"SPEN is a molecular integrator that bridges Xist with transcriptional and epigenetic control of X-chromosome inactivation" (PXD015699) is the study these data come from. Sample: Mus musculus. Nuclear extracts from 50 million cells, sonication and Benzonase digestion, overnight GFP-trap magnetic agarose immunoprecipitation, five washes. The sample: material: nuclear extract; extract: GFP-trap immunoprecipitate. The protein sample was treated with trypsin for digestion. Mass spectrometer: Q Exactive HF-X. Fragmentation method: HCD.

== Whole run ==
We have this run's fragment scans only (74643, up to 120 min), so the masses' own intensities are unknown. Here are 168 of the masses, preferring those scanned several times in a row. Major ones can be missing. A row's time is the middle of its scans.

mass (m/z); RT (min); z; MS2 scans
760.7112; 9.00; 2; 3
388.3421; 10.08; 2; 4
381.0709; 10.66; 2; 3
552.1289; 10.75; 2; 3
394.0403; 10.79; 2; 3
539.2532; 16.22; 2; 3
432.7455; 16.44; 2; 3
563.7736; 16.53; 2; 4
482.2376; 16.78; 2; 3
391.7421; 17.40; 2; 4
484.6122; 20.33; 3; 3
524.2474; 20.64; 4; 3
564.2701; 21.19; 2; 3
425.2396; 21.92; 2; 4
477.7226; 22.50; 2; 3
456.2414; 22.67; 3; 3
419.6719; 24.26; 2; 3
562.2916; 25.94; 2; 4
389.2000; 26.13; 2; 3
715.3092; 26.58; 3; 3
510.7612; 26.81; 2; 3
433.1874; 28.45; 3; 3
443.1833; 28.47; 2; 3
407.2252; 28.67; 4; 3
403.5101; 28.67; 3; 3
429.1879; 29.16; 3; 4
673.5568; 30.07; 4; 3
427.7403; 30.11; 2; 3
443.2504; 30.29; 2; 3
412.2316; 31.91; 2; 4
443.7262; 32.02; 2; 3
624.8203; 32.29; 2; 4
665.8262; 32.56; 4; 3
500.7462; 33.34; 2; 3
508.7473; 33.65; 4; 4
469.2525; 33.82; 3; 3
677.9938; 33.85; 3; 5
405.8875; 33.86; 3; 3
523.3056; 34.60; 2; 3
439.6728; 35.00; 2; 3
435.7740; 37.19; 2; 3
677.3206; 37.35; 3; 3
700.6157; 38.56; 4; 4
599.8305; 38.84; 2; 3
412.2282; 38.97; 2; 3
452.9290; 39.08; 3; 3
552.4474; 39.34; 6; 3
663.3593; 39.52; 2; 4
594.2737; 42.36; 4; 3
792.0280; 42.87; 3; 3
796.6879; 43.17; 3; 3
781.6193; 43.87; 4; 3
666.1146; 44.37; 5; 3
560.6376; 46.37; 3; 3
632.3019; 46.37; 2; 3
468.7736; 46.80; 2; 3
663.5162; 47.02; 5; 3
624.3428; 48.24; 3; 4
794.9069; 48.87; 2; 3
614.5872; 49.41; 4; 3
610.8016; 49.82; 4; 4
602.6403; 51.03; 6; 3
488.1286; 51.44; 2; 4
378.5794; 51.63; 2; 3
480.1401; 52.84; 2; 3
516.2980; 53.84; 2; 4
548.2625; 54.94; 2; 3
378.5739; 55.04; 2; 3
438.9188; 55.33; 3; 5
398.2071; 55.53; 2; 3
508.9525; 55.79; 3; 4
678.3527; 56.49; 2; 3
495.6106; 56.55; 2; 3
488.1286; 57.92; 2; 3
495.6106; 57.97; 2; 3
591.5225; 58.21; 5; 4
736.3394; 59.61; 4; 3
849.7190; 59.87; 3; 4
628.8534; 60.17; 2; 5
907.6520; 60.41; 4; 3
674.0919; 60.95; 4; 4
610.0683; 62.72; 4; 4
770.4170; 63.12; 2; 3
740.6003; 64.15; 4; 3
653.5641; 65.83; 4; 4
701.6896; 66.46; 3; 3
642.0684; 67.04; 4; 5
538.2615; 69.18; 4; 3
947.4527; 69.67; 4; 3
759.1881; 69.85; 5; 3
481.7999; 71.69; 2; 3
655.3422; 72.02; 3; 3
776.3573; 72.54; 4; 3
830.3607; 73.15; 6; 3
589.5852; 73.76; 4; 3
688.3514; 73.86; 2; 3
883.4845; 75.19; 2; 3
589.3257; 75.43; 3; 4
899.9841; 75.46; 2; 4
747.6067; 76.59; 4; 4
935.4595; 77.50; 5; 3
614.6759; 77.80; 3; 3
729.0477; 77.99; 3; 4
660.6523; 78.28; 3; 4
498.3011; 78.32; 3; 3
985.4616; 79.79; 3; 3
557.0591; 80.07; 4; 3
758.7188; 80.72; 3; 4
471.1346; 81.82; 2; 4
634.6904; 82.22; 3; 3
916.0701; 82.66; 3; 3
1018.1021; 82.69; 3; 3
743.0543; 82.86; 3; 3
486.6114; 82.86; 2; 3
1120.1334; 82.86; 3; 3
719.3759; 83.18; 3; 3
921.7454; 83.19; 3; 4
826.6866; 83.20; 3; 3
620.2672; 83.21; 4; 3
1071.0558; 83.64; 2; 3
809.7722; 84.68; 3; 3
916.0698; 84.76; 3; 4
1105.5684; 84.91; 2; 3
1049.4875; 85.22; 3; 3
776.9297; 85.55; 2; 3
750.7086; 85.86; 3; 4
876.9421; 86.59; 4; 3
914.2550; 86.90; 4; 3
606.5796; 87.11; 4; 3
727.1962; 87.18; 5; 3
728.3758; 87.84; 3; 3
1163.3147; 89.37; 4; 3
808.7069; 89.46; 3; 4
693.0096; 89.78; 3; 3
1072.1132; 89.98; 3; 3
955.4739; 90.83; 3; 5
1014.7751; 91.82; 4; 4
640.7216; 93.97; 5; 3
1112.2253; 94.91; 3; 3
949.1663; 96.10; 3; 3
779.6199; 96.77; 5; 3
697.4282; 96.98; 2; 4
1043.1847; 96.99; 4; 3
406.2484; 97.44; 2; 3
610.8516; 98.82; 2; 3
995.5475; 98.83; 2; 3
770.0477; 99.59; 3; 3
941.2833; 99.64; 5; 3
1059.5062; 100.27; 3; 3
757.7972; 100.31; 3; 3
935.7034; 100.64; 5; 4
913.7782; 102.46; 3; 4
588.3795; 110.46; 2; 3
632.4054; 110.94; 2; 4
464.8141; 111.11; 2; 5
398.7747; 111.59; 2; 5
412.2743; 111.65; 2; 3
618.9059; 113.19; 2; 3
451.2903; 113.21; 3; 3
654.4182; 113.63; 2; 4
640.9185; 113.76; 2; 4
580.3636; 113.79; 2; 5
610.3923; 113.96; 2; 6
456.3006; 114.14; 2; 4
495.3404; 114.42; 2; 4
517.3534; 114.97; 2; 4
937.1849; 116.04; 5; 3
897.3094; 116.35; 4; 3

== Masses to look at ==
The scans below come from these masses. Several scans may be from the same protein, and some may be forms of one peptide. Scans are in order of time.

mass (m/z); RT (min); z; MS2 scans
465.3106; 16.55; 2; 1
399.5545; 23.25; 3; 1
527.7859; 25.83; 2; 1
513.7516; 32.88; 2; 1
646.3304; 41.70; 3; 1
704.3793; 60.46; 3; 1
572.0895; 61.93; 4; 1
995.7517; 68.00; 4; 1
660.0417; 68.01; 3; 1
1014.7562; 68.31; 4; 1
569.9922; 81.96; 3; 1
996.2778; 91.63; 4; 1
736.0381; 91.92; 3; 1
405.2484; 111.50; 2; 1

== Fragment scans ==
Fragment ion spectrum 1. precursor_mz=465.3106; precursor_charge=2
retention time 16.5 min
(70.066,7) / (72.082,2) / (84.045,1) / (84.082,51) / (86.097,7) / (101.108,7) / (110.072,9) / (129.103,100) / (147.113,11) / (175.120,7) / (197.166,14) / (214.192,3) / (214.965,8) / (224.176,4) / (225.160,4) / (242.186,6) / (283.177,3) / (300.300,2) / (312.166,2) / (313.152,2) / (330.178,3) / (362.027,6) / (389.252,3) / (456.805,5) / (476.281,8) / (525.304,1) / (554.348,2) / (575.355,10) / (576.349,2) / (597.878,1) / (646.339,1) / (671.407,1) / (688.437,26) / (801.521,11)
First choice: KIIVSNKK
Reliability: 0.99
Assigned peaks:
72.082: V immonium
84.082: K-17 immonium
86.097: L/I immonium
101.108: a1
129.103: y1-18
147.113: y1
214.192: a2
224.176: b2-18
225.160: b2-17
242.186: b2
312.166: internal SNK-18
330.178: internal SNK
389.252: y3
476.281: y4
575.355: y5
671.407: y6-17
688.437: y6
801.521: y7

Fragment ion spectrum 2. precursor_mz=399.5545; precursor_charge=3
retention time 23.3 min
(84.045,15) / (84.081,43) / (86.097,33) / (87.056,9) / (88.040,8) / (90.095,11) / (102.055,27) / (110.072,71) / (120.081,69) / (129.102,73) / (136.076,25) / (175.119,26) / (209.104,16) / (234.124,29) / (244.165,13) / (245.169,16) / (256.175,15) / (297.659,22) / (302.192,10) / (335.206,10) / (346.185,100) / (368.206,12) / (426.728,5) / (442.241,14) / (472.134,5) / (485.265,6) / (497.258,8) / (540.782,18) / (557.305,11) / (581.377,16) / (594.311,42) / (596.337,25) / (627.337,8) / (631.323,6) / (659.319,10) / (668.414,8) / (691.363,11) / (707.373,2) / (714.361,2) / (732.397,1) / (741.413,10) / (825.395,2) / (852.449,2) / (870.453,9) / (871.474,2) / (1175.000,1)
First choice: unknown

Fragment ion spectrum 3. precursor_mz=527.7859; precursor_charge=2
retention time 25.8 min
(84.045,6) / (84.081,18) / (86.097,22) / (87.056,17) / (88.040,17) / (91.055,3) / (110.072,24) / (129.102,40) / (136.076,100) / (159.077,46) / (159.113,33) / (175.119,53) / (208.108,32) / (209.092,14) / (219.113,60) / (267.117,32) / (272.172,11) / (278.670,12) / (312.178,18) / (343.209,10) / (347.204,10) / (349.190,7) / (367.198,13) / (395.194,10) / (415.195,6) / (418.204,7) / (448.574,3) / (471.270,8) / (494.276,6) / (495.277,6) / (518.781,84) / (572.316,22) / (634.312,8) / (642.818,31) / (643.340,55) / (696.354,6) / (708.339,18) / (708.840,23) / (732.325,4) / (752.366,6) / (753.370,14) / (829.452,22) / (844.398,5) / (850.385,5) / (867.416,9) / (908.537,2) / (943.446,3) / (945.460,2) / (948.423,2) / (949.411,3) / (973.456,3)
First choice: QPSVATQAPR
Reliability: 0.99
Assigned peaks:
84.045: Q-17 immonium
175.119: y1
208.108: b2-18
209.092: b2-17
272.172: y2
343.209: y3
395.194: b4-17
471.270: y4
518.781: precursor-18^2
572.316: y5
829.452: y8

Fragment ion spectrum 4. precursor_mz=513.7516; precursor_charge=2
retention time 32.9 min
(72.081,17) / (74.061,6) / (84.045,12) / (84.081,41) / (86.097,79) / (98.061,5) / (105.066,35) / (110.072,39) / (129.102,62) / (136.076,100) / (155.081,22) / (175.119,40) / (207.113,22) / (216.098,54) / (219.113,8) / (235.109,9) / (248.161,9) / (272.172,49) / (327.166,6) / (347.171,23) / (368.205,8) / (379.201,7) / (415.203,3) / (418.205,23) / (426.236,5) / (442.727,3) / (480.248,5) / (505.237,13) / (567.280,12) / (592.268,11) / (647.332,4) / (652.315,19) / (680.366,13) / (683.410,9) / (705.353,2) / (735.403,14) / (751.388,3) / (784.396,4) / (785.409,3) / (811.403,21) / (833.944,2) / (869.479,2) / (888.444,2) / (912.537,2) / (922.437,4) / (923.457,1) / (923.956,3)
First choice: SQMLSTMTK
Reliability: 0.99
Assigned peaks:
74.061: T immonium
84.045: Q-17 immonium
84.081: K-17 immonium
86.097: L/I immonium
129.102: y1-18
216.098: b2
248.161: y2
379.201: y3
480.248: y4
505.237: precursor-17^2
567.280: y5
680.366: y6
811.403: y7
922.437: y8-17

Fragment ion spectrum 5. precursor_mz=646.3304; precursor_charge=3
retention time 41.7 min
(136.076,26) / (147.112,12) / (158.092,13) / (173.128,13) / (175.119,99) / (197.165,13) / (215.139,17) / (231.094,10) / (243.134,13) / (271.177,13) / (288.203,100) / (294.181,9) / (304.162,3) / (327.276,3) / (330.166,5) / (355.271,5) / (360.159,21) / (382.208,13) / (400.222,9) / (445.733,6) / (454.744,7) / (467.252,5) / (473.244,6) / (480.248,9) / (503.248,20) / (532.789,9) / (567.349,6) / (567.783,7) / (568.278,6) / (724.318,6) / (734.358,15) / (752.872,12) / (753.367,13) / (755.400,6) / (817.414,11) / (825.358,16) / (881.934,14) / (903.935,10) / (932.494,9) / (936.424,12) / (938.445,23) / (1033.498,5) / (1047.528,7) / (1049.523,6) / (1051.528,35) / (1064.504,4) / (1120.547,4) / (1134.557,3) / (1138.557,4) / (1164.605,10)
First choice: no confident match

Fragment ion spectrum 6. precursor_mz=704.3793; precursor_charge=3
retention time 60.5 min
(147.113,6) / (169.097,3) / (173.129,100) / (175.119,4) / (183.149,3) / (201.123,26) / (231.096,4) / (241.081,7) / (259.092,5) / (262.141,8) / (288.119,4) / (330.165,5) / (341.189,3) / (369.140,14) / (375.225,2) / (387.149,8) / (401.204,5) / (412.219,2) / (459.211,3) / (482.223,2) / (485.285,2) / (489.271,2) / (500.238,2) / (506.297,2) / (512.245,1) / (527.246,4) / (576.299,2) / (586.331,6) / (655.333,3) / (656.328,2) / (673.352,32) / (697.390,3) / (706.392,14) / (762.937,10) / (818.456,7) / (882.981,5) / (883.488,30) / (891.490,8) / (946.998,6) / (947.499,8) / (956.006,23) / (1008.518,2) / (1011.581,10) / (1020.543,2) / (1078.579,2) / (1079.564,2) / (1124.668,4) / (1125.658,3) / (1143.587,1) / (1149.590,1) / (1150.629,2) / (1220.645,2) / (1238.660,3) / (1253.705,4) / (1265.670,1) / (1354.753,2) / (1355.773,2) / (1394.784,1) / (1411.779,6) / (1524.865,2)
First choice: SIEEQLGTEIKPIPSNIDK
Reliability: 0.99
Assigned peaks:
147.113: y1
173.129: a2
201.123: b2
231.096: internal TE
241.081: internal EE-18
259.092: internal EE
262.141: y2
288.119: internal GTE
330.165: b3
369.140: internal EEQ-18
375.225: y3
387.149: internal EEQ
401.204: internal LGTE
412.219: internal IPSN
459.211: b4
489.271: y4
500.238: internal IEEQ
506.297: y9^2
527.246: internal PSNID
576.299: y5
655.333: y6-18
656.328: y6-17
673.352: y6
697.390: y13-18^2
706.392: y13^2
762.937: y14^2
818.456: y15-17^2
882.981: y16-17^2
883.488: y8
891.490: y16^2
946.998: y17-18^2
947.499: y17-17^2
956.006: y17^2
1011.581: y9
1124.668: y10
1253.705: y11
1354.753: y12
1411.779: y13
1524.865: y14

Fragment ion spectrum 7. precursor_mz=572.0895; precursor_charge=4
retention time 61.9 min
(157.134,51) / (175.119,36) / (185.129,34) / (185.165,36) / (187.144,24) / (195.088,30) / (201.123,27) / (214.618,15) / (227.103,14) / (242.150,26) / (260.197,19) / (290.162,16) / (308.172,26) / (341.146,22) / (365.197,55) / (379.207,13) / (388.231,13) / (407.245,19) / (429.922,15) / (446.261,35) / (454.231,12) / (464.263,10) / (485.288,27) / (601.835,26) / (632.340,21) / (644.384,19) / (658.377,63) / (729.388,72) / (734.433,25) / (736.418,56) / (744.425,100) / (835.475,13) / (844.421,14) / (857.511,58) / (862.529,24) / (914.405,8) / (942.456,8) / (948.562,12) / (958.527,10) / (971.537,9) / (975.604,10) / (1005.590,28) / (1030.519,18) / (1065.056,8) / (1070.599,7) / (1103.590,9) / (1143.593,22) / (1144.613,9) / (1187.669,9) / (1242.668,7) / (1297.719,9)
First choice: VIHRDIKPENLLLGLQGELK
Reliability: 0.90
Assigned peaks:
185.165: a2
260.197: y2
341.146: internal PEN
446.261: y4
454.231: internal PENL
601.835: b10^2
658.377: b11^2
734.433: b6
744.425: y7
857.511: y8
862.529: b7
Likely interfering peptide: LAGLLQHPDPIVINHVISVDPNDQKK, 5+, precursor 572.92. Ions: b2 185.129, b3 242.150, y5 632.340, y6 729.388, y7 844.421, y9 1030.519, y10 1143.593, y11 1242.668

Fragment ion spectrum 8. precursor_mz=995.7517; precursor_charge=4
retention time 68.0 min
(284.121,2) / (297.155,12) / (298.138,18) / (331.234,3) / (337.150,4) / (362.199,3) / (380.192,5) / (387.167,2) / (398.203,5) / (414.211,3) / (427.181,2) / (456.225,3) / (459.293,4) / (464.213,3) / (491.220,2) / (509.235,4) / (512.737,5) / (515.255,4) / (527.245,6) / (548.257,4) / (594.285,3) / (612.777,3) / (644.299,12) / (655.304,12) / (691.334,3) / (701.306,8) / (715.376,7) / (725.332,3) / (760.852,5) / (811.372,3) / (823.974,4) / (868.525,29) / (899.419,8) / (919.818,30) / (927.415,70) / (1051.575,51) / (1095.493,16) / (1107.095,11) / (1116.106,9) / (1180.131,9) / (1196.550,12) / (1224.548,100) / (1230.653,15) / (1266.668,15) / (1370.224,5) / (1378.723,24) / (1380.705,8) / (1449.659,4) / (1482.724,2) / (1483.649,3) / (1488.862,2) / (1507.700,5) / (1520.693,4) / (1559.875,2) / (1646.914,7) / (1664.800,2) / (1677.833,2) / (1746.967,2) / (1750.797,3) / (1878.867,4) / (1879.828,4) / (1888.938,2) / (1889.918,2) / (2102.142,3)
First choice: RQETEGPEPAEPQATEQPQMVSAEAGHLLPAAAVQAIK
Reliability: 0.90
Assigned peaks:
297.155: internal PQA
298.138: internal EPA
331.234: y3
398.203: internal PQAT
414.211: b3
427.181: internal EPAE
456.225: internal PQMV
459.293: y4
464.213: b8^2
512.737: b9^2
515.255: b4
527.245: internal PQATE
548.257: b10^2
594.285: internal PAEPQA
612.777: b11^2
644.299: b5
655.304: internal PQATEQ
725.332: b13^2
760.852: b14^2
811.372: b15^2
823.974: y17^2
868.525: y9
899.419: a8
927.415: b8
1051.575: y21^2
1095.493: b10
1107.095: y22-17^2
1180.131: y23^2
1196.550: a11
1224.548: b11
1230.653: y24^2
1370.224: y27-17^2
1378.723: y27^2
1449.659: b13
1488.862: y15
1520.693: b14
1559.875: y16
1646.914: y17
1750.797: b16
1878.867: b17
2102.142: y21

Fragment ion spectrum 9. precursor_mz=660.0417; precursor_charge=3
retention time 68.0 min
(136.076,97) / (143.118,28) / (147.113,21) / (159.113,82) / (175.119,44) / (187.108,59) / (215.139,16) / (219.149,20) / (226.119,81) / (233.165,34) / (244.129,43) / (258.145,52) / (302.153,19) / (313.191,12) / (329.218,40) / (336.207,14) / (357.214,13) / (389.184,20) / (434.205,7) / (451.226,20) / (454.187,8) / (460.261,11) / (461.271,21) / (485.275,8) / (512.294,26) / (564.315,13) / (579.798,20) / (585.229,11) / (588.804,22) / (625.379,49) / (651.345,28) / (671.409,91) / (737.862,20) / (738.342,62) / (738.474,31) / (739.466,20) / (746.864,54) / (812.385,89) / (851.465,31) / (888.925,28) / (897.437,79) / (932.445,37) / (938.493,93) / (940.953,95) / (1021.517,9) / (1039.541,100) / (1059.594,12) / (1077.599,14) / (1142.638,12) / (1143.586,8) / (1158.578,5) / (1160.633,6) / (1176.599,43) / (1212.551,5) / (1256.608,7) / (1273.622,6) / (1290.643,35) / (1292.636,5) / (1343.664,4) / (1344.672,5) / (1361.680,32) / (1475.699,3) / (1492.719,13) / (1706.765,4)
First choice: NRQILLYSATFPLSVQK
Reliability: 0.99
Assigned peaks:
136.076: Y immonium
147.113: y1
258.145: y2-17
313.191: b5^2
336.207: y6^2
357.214: y3-17
460.261: y8^2
461.271: y4
512.294: b4
625.379: b5
671.409: y6
1059.594: b9
1077.599: y10
1142.638: b10-18
1160.633: b10
Likely interfering peptide: VSGLMMANHTSISSLFER, 3+, precursor 660.66. Ions: y1 175.119, b2 187.108, b3 244.129, y3 451.226, y4 564.315, y5 651.345, y7 851.465, y8 938.493, y9 1039.541, y10 1176.599, y11 1290.643, y12 1361.680, y13 1492.719

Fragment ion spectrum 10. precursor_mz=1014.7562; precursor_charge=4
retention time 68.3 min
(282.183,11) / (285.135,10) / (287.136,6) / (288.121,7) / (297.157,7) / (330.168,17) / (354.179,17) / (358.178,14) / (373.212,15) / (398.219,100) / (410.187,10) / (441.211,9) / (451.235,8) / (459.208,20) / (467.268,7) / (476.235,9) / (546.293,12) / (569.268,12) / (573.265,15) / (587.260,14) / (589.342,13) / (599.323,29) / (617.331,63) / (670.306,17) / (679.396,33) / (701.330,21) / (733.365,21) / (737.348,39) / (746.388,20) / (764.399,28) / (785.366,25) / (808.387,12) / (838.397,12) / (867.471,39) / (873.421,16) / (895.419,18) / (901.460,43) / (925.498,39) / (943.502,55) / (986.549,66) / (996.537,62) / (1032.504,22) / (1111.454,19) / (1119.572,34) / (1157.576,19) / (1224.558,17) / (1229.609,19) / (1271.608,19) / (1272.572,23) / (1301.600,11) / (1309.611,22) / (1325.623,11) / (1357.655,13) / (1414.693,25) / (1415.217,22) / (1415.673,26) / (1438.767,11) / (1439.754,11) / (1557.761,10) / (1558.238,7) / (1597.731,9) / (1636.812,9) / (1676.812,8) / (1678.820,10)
Against scan 6, this peptide measures about 1944.88 Da heavier. Recurring here: scan 6's b3 and b4. Shifted by that mass, divided by the ion's charge: scan 6's y13^2 to 1678.820 (y30^2 here).
First choice: SIEEQLGTEIKPIPSNIDKSLYVAEYHSEPAEDEKP
Reliability: 0.90
Assigned peaks:
288.121: internal GTE
330.168: b3
373.212: y3
459.208: b4
569.268: b5-18
587.260: b5
670.306: y6-18
785.366: y7
873.421: y23^3
925.498: b17^2
1119.572: y30^3
1271.608: b34^3
1309.611: y23^2
1357.655: y24-17^2
1414.693: y25^2
1438.767: b13
1678.820: y30^2

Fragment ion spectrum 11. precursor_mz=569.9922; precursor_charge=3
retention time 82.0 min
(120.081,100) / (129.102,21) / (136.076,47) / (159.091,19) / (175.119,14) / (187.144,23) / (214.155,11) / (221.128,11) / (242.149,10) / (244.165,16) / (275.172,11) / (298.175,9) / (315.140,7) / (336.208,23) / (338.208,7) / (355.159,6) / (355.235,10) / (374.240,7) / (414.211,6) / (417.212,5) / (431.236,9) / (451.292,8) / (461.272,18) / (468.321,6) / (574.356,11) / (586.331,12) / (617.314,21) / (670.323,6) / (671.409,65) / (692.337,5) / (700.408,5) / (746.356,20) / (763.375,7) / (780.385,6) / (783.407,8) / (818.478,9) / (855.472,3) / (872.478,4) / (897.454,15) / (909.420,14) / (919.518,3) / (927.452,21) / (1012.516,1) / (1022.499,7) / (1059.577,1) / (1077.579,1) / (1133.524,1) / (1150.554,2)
Relative to scan 9, the neutral mass is about 270.15 Da lighter. Shared peaks include that scan's y4, y6 and y6^2. Moved by the same mass: that scan's b4 to 242.149 (b2 here), b5 to 355.235 (b3 here).
First choice: QILLYSATFPLSVQK
Reliability: 0.99
Assigned peaks:
120.081: F immonium
129.102: y1-18
136.076: Y immonium
214.155: a2
242.149: b2
275.172: y2
298.175: internal PLS
336.208: y6^2
338.208: b3-17
355.235: b3
374.240: y3
417.212: internal ATFP
451.292: b4-17
461.272: y4
468.321: b4
574.356: y5
671.409: y6
700.408: b6-18
818.478: y7
919.518: y8
1059.577: y10-18
Likely interfering peptide: DGTVWQLYEWQQR, 3+, precursor 570.28. Ions: y1 175.119, y3 431.236, y4 617.314, y5 746.356, y6 909.420, y7 1022.499

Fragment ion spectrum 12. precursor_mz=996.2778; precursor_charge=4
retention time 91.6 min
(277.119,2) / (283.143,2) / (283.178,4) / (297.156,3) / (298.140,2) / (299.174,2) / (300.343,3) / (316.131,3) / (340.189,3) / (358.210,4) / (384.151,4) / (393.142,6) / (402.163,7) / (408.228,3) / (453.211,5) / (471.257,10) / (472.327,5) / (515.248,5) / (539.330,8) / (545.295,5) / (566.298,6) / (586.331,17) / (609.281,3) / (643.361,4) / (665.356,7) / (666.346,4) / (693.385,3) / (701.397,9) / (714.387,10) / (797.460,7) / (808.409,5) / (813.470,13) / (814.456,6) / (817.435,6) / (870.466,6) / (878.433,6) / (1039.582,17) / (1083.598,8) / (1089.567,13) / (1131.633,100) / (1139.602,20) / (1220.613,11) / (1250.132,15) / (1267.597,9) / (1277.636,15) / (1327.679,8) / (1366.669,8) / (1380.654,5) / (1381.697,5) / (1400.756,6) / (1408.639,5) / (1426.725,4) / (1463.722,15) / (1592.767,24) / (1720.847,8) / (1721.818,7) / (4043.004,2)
First choice: RELLMGIFEMGWEKPSPIQEESIPIALSGRDILAR
Reliability: 0.90
Assigned peaks:
277.119: internal FE
316.131: internal WE
472.327: y4
545.295: b9^2
643.361: b5
693.385: y19^3
797.460: y22^3
813.470: b7
870.466: y8-17
1039.582: y19^2
1089.567: b9
1131.633: y21^2
1220.613: b10
1277.636: b11
1463.722: b12
1592.767: b13
1720.847: b14

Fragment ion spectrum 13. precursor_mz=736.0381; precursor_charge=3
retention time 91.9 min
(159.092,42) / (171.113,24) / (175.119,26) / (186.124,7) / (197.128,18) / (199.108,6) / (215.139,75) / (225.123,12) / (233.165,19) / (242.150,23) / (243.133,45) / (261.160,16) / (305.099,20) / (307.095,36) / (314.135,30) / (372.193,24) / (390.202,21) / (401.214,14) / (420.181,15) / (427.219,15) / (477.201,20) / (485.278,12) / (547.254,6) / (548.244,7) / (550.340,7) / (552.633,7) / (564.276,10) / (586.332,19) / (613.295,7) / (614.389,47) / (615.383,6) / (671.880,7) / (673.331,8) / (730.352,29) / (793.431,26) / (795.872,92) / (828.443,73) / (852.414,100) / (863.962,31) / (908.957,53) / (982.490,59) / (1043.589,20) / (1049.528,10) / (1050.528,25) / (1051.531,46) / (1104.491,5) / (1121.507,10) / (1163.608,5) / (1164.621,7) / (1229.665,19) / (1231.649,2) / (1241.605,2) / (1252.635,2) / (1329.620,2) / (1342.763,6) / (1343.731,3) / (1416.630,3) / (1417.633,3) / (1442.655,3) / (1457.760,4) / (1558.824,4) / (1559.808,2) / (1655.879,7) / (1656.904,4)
First choice: ELFLIMNSYRDLFYPER
Reliability: 0.99
Assigned peaks:
175.119: y1
215.139: a2
225.123: b2-18
233.165: internal LF-28
243.133: b2
261.160: internal LF
372.193: b3-18
390.202: b3
401.214: y3
485.278: b4-18
547.254: y4-17
564.276: y4
673.331: y10^2
730.352: y11^2
795.872: y12^2
852.414: y13^2
908.957: y14^2
982.490: y15^2
1241.605: y9-17

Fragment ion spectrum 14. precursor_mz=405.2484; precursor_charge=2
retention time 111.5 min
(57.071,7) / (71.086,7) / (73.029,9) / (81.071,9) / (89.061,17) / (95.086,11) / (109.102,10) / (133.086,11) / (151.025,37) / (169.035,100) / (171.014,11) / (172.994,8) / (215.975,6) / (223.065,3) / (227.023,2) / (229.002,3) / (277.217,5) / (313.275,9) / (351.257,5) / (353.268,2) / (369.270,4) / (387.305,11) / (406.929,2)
First choice: none found

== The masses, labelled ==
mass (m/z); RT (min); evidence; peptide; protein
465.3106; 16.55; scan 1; KIIVSNKK; Utp25
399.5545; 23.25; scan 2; unassigned; -
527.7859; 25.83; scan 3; QPSVATQAPR; Nr0b1
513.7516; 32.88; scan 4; SQMLSTMTK; Utp25
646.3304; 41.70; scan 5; unassigned; -
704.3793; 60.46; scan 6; SIEEQLGTEIKPIPSNIDK; Ddx6
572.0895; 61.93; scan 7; VIHRDIKPENLLLGLQGELK; Aurkb
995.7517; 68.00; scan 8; RQETEGPEPAEPQATEQPQMVSAEAGHLLPAAAVQAIK; Nr0b1
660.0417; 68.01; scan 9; NRQILLYSATFPLSVQK; Ddx6
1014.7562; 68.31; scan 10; SIEEQLGTEIKPIPSNIDKSLYVAEYHSEPAEDEKP; Ddx6
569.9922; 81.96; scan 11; QILLYSATFPLSVQK; Ddx6
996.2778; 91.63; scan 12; RELLMGIFEMGWEKPSPIQEESIPIALSGRDILAR; Ddx6
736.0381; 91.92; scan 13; ELFLIMNSYRDLFYPER; Utp25
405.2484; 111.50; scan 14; unassigned; -

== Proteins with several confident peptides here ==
- Scans 1, 4 and 13: 3 peptides of U3 small nucleolar RNA-associated protein 25 homolog (Utp25, Q8BTT6). These scans cover residues 10-18, 297-313 and 399-406 of its 772 residues.
- Scans 3 and 8: 2 peptides of Nuclear receptor subfamily 0 group B member 1 (Nr0b1, Q61066). These scans cover residues 89-98 and 327-364 of its 472 residues.
- Scans 6, 9, 10, 11 and 12: 5 peptides of Probable ATP-dependent RNA helicase DDX6 (Ddx6, P54823). These scans cover residues 105-139, 270-286 and 448-483 of its 483 residues.